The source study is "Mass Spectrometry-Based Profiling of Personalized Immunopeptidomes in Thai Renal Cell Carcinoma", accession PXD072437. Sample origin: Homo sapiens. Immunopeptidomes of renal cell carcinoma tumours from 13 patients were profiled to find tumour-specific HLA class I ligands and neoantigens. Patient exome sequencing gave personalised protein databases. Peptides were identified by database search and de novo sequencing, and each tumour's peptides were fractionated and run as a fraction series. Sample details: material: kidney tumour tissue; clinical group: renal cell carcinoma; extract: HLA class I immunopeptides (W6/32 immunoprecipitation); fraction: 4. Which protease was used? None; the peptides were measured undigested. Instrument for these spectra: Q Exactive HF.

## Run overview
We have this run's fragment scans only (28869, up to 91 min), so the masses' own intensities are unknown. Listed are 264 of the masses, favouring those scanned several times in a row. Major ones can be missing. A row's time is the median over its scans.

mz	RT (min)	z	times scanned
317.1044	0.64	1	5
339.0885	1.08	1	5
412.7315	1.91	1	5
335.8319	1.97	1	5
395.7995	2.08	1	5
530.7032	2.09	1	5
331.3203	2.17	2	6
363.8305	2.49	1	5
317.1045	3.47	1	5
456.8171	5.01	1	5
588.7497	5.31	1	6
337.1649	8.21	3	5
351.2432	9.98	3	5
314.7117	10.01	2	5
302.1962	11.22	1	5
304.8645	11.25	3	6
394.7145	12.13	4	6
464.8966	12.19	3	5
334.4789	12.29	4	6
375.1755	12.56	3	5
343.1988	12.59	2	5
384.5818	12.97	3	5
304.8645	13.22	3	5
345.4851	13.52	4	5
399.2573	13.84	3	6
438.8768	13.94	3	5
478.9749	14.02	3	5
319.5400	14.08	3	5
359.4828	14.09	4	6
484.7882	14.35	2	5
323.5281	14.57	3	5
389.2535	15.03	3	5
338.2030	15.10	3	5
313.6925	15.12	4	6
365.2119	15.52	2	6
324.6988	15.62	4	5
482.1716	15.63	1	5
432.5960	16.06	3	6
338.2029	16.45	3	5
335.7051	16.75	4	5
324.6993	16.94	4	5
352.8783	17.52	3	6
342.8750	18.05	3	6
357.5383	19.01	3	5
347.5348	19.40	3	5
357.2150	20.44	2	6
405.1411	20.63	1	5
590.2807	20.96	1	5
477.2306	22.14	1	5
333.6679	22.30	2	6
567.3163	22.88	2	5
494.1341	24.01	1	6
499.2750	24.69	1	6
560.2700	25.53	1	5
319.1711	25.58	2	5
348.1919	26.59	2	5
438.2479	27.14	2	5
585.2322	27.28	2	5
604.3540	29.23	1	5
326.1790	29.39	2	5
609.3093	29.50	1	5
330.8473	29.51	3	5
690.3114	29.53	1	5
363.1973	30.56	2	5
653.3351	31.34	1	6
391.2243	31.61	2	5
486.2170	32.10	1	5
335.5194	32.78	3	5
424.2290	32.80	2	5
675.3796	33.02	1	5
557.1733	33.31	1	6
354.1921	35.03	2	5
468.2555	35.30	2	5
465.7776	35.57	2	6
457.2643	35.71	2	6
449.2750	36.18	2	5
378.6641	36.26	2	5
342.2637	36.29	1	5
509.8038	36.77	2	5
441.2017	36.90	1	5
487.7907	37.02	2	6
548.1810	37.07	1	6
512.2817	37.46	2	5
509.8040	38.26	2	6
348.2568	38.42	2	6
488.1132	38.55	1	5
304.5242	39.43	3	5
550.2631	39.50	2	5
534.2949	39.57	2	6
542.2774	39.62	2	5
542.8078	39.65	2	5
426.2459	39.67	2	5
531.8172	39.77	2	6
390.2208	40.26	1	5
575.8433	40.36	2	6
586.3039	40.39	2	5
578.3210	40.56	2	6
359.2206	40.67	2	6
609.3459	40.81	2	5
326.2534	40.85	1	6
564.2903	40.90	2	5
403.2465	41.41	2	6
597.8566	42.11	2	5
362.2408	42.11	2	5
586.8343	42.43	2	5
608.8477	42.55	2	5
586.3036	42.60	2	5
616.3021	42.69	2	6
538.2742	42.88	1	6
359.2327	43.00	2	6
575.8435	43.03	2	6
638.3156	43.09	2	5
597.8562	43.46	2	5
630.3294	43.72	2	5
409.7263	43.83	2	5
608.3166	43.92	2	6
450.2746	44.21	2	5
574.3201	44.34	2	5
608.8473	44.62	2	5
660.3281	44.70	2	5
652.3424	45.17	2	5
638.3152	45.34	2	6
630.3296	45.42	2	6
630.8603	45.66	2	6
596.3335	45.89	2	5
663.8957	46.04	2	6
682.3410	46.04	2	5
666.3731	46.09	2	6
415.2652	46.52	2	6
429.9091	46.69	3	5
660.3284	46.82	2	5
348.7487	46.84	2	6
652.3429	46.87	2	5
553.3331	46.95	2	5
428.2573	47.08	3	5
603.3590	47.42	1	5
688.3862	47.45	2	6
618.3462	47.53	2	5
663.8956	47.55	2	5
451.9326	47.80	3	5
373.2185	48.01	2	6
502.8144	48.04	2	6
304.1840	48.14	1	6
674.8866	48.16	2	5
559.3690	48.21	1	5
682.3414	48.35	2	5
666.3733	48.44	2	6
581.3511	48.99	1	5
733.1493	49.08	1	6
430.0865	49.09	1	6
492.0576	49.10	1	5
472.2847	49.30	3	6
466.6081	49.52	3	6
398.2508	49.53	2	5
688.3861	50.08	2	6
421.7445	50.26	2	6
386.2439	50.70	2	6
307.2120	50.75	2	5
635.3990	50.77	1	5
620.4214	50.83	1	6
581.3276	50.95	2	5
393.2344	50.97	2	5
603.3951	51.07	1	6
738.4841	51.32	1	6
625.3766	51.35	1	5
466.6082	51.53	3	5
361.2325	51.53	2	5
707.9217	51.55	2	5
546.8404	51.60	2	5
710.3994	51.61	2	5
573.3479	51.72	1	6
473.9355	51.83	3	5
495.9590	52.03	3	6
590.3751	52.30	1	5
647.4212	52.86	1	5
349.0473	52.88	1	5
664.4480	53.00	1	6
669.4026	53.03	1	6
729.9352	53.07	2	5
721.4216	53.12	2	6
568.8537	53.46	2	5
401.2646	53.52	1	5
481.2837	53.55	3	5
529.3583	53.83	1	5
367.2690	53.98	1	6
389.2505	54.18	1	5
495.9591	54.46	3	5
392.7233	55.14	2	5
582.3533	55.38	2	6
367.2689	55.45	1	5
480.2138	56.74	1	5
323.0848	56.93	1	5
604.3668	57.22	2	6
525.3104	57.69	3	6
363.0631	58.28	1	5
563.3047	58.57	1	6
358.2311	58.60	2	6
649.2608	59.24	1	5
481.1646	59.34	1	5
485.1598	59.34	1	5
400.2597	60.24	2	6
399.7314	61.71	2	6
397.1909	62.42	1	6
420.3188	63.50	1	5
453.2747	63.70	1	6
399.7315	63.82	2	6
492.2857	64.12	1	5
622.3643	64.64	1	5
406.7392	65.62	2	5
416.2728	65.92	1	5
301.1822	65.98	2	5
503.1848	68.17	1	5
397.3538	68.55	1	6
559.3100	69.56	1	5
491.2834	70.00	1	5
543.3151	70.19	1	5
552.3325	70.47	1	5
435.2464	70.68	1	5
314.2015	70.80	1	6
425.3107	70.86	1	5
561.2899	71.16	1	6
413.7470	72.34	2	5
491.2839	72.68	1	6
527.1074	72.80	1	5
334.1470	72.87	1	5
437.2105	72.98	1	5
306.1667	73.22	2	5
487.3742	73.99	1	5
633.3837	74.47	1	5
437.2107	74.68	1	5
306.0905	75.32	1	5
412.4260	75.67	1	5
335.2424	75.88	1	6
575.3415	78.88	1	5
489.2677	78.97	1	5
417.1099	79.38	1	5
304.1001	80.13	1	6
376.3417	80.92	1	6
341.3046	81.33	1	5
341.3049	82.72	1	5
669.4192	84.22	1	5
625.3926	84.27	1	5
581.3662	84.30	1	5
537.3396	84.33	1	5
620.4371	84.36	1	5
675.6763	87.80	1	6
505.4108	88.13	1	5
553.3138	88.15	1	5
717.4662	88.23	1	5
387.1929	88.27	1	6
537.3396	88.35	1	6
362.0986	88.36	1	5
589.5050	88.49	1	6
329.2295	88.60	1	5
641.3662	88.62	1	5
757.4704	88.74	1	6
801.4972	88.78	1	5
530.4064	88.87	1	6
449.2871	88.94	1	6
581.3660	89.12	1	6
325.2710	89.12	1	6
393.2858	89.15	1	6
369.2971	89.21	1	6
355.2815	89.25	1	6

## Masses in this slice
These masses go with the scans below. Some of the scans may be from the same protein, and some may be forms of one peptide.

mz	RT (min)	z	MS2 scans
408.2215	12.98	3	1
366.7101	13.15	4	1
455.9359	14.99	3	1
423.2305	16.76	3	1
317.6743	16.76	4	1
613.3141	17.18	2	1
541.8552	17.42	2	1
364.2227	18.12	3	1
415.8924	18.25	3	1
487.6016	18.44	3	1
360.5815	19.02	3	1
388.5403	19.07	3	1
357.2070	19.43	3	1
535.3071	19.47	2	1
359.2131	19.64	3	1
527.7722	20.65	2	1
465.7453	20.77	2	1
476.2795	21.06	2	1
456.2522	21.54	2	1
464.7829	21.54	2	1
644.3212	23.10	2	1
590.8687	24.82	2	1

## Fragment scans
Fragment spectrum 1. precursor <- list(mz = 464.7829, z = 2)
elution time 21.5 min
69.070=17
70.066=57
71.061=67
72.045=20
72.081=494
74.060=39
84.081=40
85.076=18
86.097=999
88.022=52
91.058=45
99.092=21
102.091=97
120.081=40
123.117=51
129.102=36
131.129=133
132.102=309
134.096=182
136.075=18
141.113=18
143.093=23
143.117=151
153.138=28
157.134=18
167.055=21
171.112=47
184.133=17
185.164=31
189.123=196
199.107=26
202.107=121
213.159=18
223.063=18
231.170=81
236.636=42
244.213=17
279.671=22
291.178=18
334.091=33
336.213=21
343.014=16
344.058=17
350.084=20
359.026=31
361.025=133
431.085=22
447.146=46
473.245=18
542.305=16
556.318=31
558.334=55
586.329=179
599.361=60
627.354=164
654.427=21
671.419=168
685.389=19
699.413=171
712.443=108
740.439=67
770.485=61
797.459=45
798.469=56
Top candidate: ARNLTALGL, toss-up / ASAARVALGI, toss-up
Another sequence also explains some of the peaks.
Source protein: Bifunctional purine biosynthesis protein ATIC (ATIC, P31939), if the peptide is right
Peak labels (best match): 74.060 T immonium; 86.097 L/I immonium; 132.102 y(1); 171.112 y(2)-H2O; 189.123 y(2); 556.318 b(5); 599.361 a(6); 627.354 b(6); 712.443 a(7); 740.439 b(7); 797.459 b(8)

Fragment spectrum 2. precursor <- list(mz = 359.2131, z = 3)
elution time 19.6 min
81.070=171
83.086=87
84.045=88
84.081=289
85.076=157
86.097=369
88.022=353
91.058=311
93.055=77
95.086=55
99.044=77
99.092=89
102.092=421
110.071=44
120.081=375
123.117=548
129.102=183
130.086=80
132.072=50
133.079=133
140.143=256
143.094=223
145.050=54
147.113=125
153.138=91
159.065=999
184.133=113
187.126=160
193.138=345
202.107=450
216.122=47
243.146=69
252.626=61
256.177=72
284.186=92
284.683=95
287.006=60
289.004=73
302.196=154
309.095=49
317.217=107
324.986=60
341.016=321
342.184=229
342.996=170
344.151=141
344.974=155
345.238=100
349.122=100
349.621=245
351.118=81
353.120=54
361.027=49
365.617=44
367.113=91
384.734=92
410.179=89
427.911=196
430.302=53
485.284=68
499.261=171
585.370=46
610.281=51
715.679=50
Top candidate: RVQDFLGLK, toss-up / RVQDFLGIK, toss-up
The I/L forms fit the peaks equally well.
Source protein: Heparan sulfate glucosamine 3-O-sulfotransferase 6 (HS3ST6, Q96QI5) (or a close relative)
Peak labels (best match): 84.045 Q-NH3 immonium; 84.081 K-NH3 immonium; 86.097 L/I immonium; 120.081 b(2)-NH3^2; 129.102 y(1)-H2O; 130.086 y(1)-NH3; 147.113 y(1); 256.177 b(2); 317.217 y(3); 430.302 y(4); 499.261 b(4)

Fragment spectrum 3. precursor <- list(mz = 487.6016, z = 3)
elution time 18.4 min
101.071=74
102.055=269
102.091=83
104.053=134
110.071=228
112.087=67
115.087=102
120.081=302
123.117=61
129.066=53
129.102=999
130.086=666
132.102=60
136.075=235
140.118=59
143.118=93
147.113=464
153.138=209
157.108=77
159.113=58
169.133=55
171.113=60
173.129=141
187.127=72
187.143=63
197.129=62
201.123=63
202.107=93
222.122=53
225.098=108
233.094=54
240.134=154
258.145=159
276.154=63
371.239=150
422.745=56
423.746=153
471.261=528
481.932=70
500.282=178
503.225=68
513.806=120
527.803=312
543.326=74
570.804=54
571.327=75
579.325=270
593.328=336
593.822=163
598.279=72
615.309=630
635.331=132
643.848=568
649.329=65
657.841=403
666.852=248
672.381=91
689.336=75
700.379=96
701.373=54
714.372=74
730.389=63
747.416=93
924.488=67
Top candidate: RTLEDVARIMEK, near certain
Source protein: Coiled-coil domain-containing protein 8 (CCDC8, Q9H0W5)
Peak labels: 102.055 E immonium; 104.053 M immonium; 112.087 R-NH3 immonium; 129.102 y(1)-H2O; 130.086 y(1)-NH3; 143.118 internal VA-CO; 147.113 y(1); 171.113 internal VA; 258.145 y(2)-H2O; 276.154 y(2); 371.239 b(3); 423.746 y(7)^2; 471.261 b(8)^2; 500.282 b(4); 527.803 b(9)^2; 593.328 b(10)^2; 593.822 b(10)^2+i; 598.279 b(5)-NH3; 615.309 b(5); 649.329 b(11)-NH3^2; 657.841 b(11)^2; 714.372 b(6); 730.389 y(6)-NH3; 747.416 y(6); 924.488 b(8)-NH3

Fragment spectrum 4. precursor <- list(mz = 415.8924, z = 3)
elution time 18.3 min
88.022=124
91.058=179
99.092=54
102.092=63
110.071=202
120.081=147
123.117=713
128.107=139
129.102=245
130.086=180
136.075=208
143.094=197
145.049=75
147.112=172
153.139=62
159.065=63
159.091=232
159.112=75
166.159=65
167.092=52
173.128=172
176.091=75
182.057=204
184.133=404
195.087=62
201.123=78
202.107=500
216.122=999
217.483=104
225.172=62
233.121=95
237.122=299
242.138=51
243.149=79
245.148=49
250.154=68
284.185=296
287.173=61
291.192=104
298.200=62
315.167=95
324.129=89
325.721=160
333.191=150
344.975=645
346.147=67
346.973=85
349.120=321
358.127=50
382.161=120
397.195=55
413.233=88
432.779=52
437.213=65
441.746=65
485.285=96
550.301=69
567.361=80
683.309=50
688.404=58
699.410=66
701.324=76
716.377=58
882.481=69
Top candidate: VTYGHELIWK, near certain
Source protein: Presenilin-associated rhomboid-like protein, mitochondrial (PARL, Q9H300)
Peak labels: 110.071 H immonium; 129.102 y(1)-H2O; 130.086 y(1)-NH3; 136.075 Y immonium; 147.112 y(1); 159.091 W immonium; 173.128 a(2); 201.123 b(2); 333.191 y(2); 413.233 y(6)^2; 441.746 y(7)^2; 688.404 y(5); 882.481 y(7)

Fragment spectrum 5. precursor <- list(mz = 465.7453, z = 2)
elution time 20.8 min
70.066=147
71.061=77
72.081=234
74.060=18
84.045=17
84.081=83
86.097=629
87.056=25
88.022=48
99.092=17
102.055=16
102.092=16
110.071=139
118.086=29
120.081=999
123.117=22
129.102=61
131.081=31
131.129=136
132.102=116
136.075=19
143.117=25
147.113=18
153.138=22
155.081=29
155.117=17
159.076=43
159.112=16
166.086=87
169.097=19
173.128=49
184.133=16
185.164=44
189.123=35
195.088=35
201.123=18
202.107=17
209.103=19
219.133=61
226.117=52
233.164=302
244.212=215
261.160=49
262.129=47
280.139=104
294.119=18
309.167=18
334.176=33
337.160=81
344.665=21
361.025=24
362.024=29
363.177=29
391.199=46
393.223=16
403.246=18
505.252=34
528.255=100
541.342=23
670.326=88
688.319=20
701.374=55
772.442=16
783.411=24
Top candidate: FLAAHGPAF, near certain
Source protein: Bis(5'-adenosyl)-triphosphatase ENPP4 (ENPP4, Q9Y6X5)
Peak labels: 70.066 P immonium; 86.097 L/I immonium; 110.071 H immonium; 120.081 F immonium; 155.081 internal GP; 166.086 y(1); 169.097 internal PA; 195.088 internal HG; 209.103 internal AH; 226.117 internal GPA; 233.164 a(2); 261.160 b(2); 280.139 internal AAH; 334.176 y(3); 337.160 internal AAHG; 363.177 internal AHGP; 391.199 y(4); 393.223 internal LAAH; 528.255 y(5); 670.326 y(7); 783.411 y(8)

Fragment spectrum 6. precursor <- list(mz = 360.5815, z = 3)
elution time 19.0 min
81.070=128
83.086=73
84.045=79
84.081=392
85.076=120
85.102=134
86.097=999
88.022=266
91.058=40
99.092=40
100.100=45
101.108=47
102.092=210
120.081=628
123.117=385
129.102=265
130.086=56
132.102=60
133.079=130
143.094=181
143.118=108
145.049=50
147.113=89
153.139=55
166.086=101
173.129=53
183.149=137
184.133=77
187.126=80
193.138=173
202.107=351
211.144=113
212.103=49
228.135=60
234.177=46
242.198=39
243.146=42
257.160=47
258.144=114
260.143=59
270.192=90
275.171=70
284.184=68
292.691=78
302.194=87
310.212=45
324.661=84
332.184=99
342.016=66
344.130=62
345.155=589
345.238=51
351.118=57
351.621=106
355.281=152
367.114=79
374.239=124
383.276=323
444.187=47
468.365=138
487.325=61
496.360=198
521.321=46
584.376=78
Top candidate: RILLPIVQK, near certain
Source protein: DNA annealing helicase and endonuclease ZRANB3 (ZRANB3, Q5FWF4)
Peak labels: 84.045 Q-NH3 immonium; 84.081 K-NH3 immonium; 86.097 L/I immonium; 101.108 K immonium; 129.102 y(1)-H2O; 130.086 y(1)-NH3; 147.113 y(1); 242.198 a(2); 257.160 y(2)-H2O; 258.144 y(2)-NH3; 270.192 b(2); 275.171 y(2); 292.691 y(5)^2; 310.212 internal PIV; 345.238 b(6)-NH3^2; 355.281 a(3); 374.239 y(3); 383.276 b(3); 468.365 a(4); 487.325 y(4); 496.360 b(4); 584.376 y(5)

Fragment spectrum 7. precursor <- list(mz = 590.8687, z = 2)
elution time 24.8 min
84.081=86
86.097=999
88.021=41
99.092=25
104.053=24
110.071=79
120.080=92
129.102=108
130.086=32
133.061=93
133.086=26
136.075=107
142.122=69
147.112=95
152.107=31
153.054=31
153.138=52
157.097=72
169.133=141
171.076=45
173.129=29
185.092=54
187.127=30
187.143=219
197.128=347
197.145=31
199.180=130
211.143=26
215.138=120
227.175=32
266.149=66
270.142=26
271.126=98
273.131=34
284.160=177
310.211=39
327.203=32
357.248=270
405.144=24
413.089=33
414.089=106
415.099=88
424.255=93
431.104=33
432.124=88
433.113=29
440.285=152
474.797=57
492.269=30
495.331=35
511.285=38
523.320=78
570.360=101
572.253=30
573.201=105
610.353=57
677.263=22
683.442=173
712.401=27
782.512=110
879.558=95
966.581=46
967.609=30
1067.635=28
Top candidate: ITSPVINVPLK, near certain
Source protein: Transmembrane protein 41B (TMEM41B, Q5BJD5)
Peak labels: 84.081 K-NH3 immonium; 86.097 L/I immonium; 129.102 y(1)-H2O; 130.086 y(1)-NH3; 147.112 y(1); 157.097 internal SP-CO; 185.092 internal SP; 187.143 a(2); 197.128 b(2)-H2O; 211.143 internal PL; 215.138 b(2); 284.160 b(3)-H2O; 310.211 internal PVI; 327.203 internal VIN; 357.248 y(3); 424.255 internal PVIN; 440.285 y(8)^2; 474.797 y(9)-H2O^2; 523.320 internal PVINV; 570.360 y(5); 683.442 y(6); 782.512 y(7); 879.558 y(8); 1067.635 y(10)

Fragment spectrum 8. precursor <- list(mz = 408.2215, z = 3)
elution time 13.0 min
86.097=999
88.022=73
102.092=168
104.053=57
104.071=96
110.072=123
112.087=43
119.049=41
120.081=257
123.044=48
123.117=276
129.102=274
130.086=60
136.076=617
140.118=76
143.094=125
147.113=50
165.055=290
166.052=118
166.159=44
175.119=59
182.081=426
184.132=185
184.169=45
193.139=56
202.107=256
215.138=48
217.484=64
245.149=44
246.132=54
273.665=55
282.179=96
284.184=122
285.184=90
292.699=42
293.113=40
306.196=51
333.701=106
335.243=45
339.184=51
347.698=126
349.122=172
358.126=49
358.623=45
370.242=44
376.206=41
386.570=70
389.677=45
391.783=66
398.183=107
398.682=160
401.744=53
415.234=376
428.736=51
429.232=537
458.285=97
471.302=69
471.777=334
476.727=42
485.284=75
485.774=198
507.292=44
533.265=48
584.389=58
Top candidate: RRLHMYIAY, near certain
Source protein: Triple functional domain protein (TRIO, O75962)
Peak labels: 86.097 L/I immonium; 104.053 M immonium; 110.072 H immonium; 112.087 R-NH3 immonium; 136.076 Y immonium; 182.081 y(1); 273.665 b(4)-NH3^2; 282.179 b(4)^2; 339.184 b(5)-NH3^2; 347.698 b(5)^2; 429.232 b(6)^2; 485.774 b(7)^2

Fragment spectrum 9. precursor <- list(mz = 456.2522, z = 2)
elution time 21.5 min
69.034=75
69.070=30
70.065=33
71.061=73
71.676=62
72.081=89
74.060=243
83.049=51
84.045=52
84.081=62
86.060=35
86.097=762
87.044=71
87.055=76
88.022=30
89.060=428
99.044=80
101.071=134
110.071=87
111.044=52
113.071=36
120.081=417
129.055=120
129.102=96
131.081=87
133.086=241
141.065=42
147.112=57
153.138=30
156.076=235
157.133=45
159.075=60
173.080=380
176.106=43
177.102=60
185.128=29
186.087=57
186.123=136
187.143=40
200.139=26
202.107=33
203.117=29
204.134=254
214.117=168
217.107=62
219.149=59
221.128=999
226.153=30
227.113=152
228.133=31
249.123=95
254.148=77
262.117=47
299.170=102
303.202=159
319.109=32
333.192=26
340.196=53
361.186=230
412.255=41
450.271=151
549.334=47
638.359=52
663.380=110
Top candidate: TFNVFVGK, near certain
Source protein: Peptidyl-prolyl cis-trans isomerase FKBP9 (FKBP9, O95302)
Peak labels: 72.081 V immonium; 74.060 a(1); 84.081 K-NH3 immonium; 87.055 N immonium; 120.081 F immonium; 129.102 y(1)-H2O; 147.112 y(1); 186.123 y(2)-H2O; 204.134 y(2); 221.128 a(2); 249.123 b(2); 303.202 y(3); 361.186 internal FNV; 450.271 y(4); 549.334 y(5); 663.380 y(6)

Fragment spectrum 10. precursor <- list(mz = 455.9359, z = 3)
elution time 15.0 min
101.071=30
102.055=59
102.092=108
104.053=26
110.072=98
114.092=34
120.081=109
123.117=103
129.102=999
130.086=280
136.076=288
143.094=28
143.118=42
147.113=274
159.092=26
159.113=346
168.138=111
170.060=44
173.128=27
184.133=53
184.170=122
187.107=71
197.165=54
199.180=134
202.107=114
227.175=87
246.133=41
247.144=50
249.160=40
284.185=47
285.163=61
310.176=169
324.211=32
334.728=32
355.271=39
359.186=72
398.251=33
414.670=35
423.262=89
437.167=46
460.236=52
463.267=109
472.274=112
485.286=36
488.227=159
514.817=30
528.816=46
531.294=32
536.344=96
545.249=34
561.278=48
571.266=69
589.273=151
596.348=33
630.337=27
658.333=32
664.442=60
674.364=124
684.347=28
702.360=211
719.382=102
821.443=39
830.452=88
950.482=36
Top candidate: RAMETLKILYK, near certain
Source protein: Guanine nucleotide-binding protein subunit alpha-11 (GNA11, P29992)
Peak labels: 102.055 E immonium; 104.053 M immonium; 129.102 y(1)-H2O; 130.086 y(1)-NH3; 136.076 Y immonium; 147.113 y(1); 310.176 y(2); 324.211 y(5)-NH3^2; 355.271 internal LKI; 359.186 b(3); 423.262 y(3); 460.236 a(4); 463.267 b(8)-H2O^2; 472.274 b(8)^2; 488.227 b(4); 528.816 b(9)^2; 536.344 y(4); 561.278 a(5); 571.266 b(5)-H2O; 589.273 b(5); 596.348 y(10)-H2O^2; 664.442 y(5); 674.364 a(6); 684.347 b(6)-H2O; 702.360 b(6); 830.452 b(7)

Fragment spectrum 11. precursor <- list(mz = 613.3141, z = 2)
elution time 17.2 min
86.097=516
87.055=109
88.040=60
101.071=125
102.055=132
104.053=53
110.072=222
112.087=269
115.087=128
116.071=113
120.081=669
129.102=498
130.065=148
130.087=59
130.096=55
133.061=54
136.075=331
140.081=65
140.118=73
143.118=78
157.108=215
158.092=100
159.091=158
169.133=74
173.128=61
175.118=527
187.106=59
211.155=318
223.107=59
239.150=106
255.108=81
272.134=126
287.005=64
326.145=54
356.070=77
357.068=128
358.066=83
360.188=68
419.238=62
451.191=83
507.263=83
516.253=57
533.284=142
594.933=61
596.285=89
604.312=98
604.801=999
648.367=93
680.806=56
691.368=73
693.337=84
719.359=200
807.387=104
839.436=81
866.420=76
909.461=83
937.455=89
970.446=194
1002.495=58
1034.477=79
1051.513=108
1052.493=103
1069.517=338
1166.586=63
Top candidate: RVYNWFANR, near certain
Source protein: Hepatocyte nuclear factor 1-alpha (HNF1A, P20823) (or a close relative)
Peak labels: 87.055 N immonium; 112.087 R-NH3 immonium; 120.081 F immonium; 136.075 Y immonium; 157.108 y(1)-H2O; 158.092 y(1)-NH3; 159.091 W immonium; 175.118 y(1); 239.150 b(2)-NH3; 272.134 y(2)-NH3; 419.238 b(3); 507.263 y(4); 516.253 b(4)-NH3; 533.284 b(4); 604.312 precursor-H2O^2; 604.801 precursor-NH3^2; 691.368 a(5); 693.337 y(5); 719.359 b(5); 807.387 y(6); 866.420 b(6); 909.461 a(7); 937.455 b(7); 970.446 y(7); 1034.477 b(8)-NH3; 1051.513 b(8); 1052.493 y(8)-NH3; 1069.517 y(8)

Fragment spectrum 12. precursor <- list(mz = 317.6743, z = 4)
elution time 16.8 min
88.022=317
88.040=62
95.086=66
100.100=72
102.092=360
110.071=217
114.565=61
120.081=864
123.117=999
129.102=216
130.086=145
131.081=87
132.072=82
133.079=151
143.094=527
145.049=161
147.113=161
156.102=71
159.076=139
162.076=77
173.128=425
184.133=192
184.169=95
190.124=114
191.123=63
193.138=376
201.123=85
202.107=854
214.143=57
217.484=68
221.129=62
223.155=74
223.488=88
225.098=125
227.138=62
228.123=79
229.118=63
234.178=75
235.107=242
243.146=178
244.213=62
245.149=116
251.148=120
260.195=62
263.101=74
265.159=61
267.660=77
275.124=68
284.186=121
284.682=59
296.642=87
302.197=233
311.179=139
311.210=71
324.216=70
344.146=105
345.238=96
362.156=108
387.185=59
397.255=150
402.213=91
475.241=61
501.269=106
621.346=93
Top candidate: ASIDFLSHHLK, near certain
Source protein: Insulin receptor substrate 2 (IRS2, Q9Y4H2)
Peak labels: 88.040 D immonium; 110.071 H immonium; 120.081 F immonium; 129.102 y(1)-H2O; 130.086 y(1)-NH3; 131.081 a(2); 147.113 y(1); 159.076 b(2); 260.195 y(2); 267.660 y(4)^2; 311.179 y(5)^2; 344.146 internal SHH-H2O; 362.156 internal SHH; 387.185 b(4); 397.255 y(3); 475.241 internal LSHH; 621.346 y(5)

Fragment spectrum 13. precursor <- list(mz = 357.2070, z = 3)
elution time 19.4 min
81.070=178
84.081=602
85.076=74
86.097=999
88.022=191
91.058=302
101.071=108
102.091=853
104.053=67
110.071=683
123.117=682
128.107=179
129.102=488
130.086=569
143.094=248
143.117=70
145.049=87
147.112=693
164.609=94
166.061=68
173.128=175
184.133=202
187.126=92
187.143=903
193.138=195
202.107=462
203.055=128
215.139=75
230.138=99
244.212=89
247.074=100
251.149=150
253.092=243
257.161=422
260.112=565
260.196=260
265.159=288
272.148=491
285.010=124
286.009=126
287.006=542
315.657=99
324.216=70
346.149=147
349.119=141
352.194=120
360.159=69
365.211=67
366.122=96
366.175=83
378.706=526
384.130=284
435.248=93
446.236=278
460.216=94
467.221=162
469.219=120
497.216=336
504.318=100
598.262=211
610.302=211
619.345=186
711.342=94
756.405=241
Top candidate: VTLHDMILK, near certain
Source protein: Proteasome activator complex subunit 3 (PSME3, P61289)
Peak labels: 84.081 K-NH3 immonium; 86.097 L/I immonium; 104.053 M immonium; 110.071 H immonium; 129.102 y(1)-H2O; 130.086 y(1)-NH3; 147.112 y(1); 173.128 a(2); 187.143 y(3)^2; 260.196 y(2); 352.194 internal TLH; 360.159 internal DMI; 366.175 internal LHD; 378.706 y(6)^2; 384.130 internal HDM; 435.248 y(7)^2; 467.221 internal TLHD; 497.216 internal LHDM; 504.318 y(4); 619.345 y(5); 756.405 y(6)

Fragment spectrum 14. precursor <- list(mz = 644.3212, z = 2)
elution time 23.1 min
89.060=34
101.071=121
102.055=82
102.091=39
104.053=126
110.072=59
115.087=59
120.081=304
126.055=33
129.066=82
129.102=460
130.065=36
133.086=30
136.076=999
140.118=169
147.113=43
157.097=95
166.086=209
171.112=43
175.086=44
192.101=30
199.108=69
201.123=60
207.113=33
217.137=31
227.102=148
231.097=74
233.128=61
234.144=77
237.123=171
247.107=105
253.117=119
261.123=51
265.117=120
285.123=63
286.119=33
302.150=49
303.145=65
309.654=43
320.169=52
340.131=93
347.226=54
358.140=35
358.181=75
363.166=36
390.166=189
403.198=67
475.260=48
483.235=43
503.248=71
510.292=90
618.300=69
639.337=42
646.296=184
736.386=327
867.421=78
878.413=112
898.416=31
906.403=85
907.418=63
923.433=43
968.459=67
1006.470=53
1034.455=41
Top candidate: GVYTMPEYLSK, near certain
Source protein: Sodium/myo-inositol cotransporter (SLC5A3, P53794)
Peak labels: 102.055 E immonium; 104.053 M immonium; 129.102 a(2); 136.076 Y immonium; 147.113 y(1); 157.097 b(2); 199.108 internal PE-CO; 201.123 internal LS; 227.102 internal PE; 234.144 y(2); 237.123 internal YT-CO; 247.107 internal YT-H2O; 265.117 internal YT; 302.150 b(3)-H2O; 320.169 b(3); 340.131 internal MPE-H2O; 347.226 y(3); 358.140 internal MPE; 390.166 internal PEY; 403.198 b(4)-H2O; 503.248 internal PEYL; 510.292 y(4); 639.337 y(5); 736.386 y(6); 867.421 y(7); 968.459 y(8)

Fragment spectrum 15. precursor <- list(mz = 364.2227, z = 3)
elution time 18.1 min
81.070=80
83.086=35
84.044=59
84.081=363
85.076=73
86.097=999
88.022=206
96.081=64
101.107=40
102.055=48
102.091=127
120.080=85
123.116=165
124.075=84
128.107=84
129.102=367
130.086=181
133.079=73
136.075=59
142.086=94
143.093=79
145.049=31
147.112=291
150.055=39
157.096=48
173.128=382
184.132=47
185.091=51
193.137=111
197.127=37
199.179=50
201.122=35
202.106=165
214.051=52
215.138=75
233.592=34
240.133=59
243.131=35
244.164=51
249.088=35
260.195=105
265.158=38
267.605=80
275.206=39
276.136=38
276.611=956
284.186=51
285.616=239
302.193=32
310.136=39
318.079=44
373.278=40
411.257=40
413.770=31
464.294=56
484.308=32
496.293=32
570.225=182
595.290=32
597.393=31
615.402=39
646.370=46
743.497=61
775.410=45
Top candidate: VTM(ox)KEILLK, near certain
Source protein: Target of rapamycin complex 2 subunit MAPKAP1 (MAPKAP1, Q9BPZ7)
Peak labels: 84.044 E-H2O immonium; 84.081 K-NH3 immonium; 86.097 L/I immonium; 101.107 K immonium; 102.055 E immonium; 129.102 y(1)-H2O; 130.086 y(1)-NH3; 147.112 y(1); 173.128 a(2); 201.122 b(2); 260.195 y(2); 373.278 y(3); 464.294 y(8)-CH4SO^2; 484.308 internal KEIL; 496.293 y(8)^2; 597.393 y(5)-H2O; 615.402 y(5); 743.497 y(6)

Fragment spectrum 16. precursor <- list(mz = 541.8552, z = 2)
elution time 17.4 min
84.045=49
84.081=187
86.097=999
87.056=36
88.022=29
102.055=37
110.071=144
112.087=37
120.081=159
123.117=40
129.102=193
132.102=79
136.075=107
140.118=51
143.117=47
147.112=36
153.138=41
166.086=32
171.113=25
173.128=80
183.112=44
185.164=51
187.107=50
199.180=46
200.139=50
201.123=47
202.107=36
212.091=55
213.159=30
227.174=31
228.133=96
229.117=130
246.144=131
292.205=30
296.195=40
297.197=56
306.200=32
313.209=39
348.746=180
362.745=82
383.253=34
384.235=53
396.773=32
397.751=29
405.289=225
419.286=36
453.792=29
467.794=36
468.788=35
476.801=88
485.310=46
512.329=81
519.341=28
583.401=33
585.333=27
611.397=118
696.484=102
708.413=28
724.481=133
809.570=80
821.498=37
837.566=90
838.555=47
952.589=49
Top candidate: RQVKVILNI, near certain
Source protein: Sodium/myo-inositol cotransporter (SLC5A3, P53794)
Peak labels: 84.045 Q-NH3 immonium; 84.081 K-NH3 immonium; 86.097 L/I immonium; 87.056 N immonium; 112.087 R-NH3 immonium; 132.102 y(1); 228.133 y(2)-H2O; 229.117 y(2)-NH3; 246.144 y(2); 297.197 b(5)-H2O^2; 306.200 b(5)^2; 362.745 b(6)^2; 384.235 b(3); 419.286 b(7)^2; 467.794 b(8)-NH3^2; 512.329 b(4); 583.401 a(5); 611.397 b(5); 696.484 a(6); 724.481 b(6); 809.570 a(7); 837.566 b(7); 838.555 b(7)+i

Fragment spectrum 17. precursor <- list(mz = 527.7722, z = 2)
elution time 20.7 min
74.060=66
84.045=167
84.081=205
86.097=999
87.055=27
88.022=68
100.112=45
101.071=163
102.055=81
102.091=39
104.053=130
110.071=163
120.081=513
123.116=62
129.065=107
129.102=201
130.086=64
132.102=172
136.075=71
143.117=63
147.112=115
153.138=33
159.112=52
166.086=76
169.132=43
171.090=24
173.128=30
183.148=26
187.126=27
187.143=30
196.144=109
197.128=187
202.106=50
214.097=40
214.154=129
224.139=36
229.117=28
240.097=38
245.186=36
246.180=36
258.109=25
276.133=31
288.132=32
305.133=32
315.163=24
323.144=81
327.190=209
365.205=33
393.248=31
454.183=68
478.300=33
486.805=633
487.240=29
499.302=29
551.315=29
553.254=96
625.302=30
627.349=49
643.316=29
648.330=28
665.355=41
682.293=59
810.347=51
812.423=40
Top candidate: GQHMVEQLL, near certain
Source protein: Sterol-4-alpha-carboxylate 3-dehydrogenase, decarboxylating (NSDHL, Q15738)
Peak labels: 84.045 E-H2O immonium; 86.097 L/I immonium; 101.071 Q immonium; 102.055 E immonium; 104.053 M immonium; 110.071 H immonium; 132.102 y(1); 245.186 y(2); 305.133 b(3)-H2O; 323.144 b(3); 454.183 b(4); 553.254 b(5); 682.293 b(6); 810.347 b(7)

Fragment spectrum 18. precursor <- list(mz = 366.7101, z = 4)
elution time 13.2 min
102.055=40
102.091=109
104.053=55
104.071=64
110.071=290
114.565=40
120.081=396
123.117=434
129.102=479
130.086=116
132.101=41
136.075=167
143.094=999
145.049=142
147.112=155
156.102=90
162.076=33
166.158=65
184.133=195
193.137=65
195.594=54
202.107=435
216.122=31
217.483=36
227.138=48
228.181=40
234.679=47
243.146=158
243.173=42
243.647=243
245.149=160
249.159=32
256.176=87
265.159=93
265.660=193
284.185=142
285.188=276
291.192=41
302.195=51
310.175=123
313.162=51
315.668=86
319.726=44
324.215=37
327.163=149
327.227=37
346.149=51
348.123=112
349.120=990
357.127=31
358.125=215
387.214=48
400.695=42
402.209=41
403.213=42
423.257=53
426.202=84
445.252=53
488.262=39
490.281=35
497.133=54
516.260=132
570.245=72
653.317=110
Top candidate: RVMEHFIKLYK, near certain
Source protein: Endoplasmic reticulum chaperone BiP (HSPA5, P11021)
Peak labels: 102.055 E immonium; 104.053 M immonium; 110.071 H immonium; 120.081 b(2)-NH3^2; 129.102 y(1)-H2O; 130.086 y(1)-NH3; 136.075 Y immonium; 147.112 y(1); 228.181 a(2); 256.176 b(2); 310.175 y(2); 327.163 b(5)^2; 387.214 b(3); 400.695 b(6)^2; 423.257 y(3); 488.262 a(4); 516.260 b(4); 653.317 b(5)

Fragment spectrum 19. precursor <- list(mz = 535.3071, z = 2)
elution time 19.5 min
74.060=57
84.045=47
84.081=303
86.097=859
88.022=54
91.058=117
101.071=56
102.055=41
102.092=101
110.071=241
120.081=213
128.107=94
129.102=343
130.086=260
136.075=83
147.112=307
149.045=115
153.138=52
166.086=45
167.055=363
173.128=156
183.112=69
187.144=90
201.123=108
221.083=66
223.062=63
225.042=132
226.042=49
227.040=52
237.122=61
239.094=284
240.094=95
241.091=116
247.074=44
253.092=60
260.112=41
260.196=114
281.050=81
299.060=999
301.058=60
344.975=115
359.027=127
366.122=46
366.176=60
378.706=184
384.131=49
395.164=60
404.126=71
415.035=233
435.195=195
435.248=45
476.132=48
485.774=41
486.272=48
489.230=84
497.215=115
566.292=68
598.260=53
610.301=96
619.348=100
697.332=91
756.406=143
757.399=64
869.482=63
Same neutral mass as scan 13, in a different charge state and at about the same time. Recurring here: scan 13's y(1), y(2), y(5), y(6), y(6)^2 and y(7)^2.
Top candidate: VTLHDMILK, near certain
Source protein: Proteasome activator complex subunit 3 (PSME3, P61289)
Peak labels: 74.060 T immonium; 84.081 K-NH3 immonium; 86.097 L/I immonium; 110.071 H immonium; 129.102 y(1)-H2O; 130.086 y(1)-NH3; 147.112 y(1); 173.128 a(2); 183.112 b(2)-H2O; 201.123 b(2); 260.196 y(2); 366.176 internal LHD; 378.706 y(6)^2; 384.131 internal HDM; 435.248 y(7)^2; 485.774 y(8)^2; 486.272 y(8)^2+i; 497.215 internal LHDM; 566.292 b(5); 619.348 y(5); 697.332 b(6); 756.406 y(6); 757.399 y(6)+i; 869.482 y(7)

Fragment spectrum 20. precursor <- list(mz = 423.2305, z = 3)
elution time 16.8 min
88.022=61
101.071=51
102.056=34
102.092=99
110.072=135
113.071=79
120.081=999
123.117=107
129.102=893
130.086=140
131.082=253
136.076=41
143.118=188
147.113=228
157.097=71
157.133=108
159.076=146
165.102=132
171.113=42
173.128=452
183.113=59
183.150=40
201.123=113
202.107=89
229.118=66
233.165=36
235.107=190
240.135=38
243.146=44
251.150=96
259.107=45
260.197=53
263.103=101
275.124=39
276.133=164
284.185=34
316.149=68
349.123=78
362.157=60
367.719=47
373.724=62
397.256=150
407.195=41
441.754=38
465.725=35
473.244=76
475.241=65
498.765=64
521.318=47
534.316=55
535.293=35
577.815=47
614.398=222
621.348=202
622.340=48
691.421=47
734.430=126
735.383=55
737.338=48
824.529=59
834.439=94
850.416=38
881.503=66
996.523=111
The same neutral mass as scan 12, at another charge and at about the same time. The peaks in common include that scan's b(2), y(1), y(2), y(3) and y(5).
Top candidate: ASIDFLSHHLK, near certain
Source protein: Insulin receptor substrate 2 (IRS2, Q9Y4H2)
Peak labels: 110.072 H immonium; 120.081 F immonium; 129.102 y(1)-H2O; 130.086 y(1)-NH3; 131.082 a(2); 147.113 y(1); 159.076 b(2); 260.197 y(2); 316.149 internal SID; 362.157 internal SHH; 367.719 y(6)^2; 397.256 y(3); 475.241 internal LSHH; 498.765 y(8)^2; 534.316 y(4); 621.348 y(5); 734.430 y(6); 881.503 y(7); 996.523 y(8)

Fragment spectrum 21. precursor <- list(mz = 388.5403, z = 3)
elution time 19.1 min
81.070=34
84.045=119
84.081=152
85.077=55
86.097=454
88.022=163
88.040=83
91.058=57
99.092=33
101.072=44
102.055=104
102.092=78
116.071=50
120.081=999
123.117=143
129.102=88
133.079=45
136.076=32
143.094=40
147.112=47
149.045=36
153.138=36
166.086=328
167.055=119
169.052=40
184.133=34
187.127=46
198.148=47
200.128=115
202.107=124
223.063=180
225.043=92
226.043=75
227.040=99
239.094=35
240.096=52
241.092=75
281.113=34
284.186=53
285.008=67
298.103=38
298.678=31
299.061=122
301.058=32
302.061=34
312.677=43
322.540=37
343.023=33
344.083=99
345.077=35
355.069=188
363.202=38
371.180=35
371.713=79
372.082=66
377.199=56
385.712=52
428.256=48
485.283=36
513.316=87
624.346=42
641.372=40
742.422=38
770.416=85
Top candidate: KRLDQELDF, very likely
Source protein: Nuclear pore glycoprotein p62 (NUP62, P37198)
Peak labels: 84.045 E-H2O immonium; 84.081 K-NH3 immonium; 86.097 L/I immonium; 88.040 D immonium; 101.072 Q immonium; 102.055 E immonium; 120.081 F immonium; 166.086 y(1); 281.113 y(2); 312.677 b(5)-NH3^2; 377.199 b(6)-NH3^2; 385.712 b(6)^2; 513.316 b(4); 624.346 b(5)-NH3; 641.372 b(5); 742.422 a(6); 770.416 b(6)

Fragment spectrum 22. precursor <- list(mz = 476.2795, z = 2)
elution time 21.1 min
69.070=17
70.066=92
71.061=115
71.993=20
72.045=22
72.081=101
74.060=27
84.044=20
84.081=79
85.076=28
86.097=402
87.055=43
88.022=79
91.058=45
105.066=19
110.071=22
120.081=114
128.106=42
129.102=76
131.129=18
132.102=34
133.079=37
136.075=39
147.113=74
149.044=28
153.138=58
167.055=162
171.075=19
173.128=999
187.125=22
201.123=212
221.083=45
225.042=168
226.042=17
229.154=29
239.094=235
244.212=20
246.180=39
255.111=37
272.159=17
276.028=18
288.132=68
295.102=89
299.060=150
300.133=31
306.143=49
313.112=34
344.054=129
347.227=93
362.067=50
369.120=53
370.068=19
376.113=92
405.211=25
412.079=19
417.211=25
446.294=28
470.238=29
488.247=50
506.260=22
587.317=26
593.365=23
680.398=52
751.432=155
Top candidate: SIASFVTVK, near certain
Source protein: Pogo transposable element with ZNF domain (POGZ, Q7Z3K3)
Peak labels: 72.081 V immonium; 74.060 T immonium; 84.081 K-NH3 immonium; 86.097 L/I immonium; 120.081 F immonium; 129.102 y(1)-H2O; 147.113 y(1); 173.128 a(2); 201.123 b(2); 229.154 y(2)-NH3; 246.180 y(2); 272.159 b(3); 288.132 internal ASF-H2O; 306.143 internal ASF; 347.227 y(3); 405.211 internal ASFV; 446.294 y(4); 488.247 b(5)-H2O; 506.260 b(5); 587.317 b(6)-H2O; 593.365 y(5); 680.398 y(6); 751.432 y(7)

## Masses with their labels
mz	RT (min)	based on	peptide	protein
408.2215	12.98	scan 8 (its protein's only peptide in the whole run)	RRLHMYIAY	TRIO (rests on one peptide)
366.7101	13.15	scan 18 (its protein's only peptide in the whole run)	RVMEHFIKLYK	HSPA5 (rests on one peptide)
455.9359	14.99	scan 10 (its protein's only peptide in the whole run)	RAMETLKILYK	GNA11 (rests on one peptide)
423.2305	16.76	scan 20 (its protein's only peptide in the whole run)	ASIDFLSHHLK	IRS2 (rests on one peptide)
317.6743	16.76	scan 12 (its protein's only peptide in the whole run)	ASIDFLSHHLK	IRS2 (rests on one peptide)
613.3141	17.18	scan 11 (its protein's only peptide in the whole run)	RVYNWFANR	HNF1A (or a close relative) (rests on one peptide)
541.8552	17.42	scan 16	RQVKVILNI	SLC5A3
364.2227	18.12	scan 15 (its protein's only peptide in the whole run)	VTM(ox)KEILLK	MAPKAP1 (rests on one peptide)
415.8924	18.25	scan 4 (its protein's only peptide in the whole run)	VTYGHELIWK	PARL (rests on one peptide)
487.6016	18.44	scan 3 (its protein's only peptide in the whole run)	RTLEDVARIMEK	CCDC8 (rests on one peptide)
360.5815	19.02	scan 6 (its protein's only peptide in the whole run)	RILLPIVQK	ZRANB3 (rests on one peptide)
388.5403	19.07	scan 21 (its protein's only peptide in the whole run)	KRLDQELDF	NUP62 (rests on one peptide)
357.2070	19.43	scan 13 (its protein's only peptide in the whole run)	VTLHDMILK	PSME3 (rests on one peptide)
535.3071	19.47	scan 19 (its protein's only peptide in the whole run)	VTLHDMILK	PSME3 (rests on one peptide)
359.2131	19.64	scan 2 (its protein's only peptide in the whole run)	RVQDFLGLK (I or L uncertain)	HS3ST6 (or a close relative) (rests on one peptide)
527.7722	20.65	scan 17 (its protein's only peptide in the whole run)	GQHMVEQLL	NSDHL (rests on one peptide)
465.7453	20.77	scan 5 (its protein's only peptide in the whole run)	FLAAHGPAF	ENPP4 (rests on one peptide)
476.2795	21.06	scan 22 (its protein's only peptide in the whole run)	SIASFVTVK	POGZ (rests on one peptide)
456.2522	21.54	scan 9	TFNVFVGK	FKBP9
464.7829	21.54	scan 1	ARNLTALGL (uncertain)	ATIC, if the peptide is right
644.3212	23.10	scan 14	GVYTMPEYLSK	SLC5A3
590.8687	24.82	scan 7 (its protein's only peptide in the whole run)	ITSPVINVPLK	TMEM41B (rests on one peptide)

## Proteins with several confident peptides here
- Scans 14 and 16: 2 peptides of Sodium/myo-inositol cotransporter (SLC5A3, P53794). These scans cover residues 105-115 and 692-700 of its 718 residues.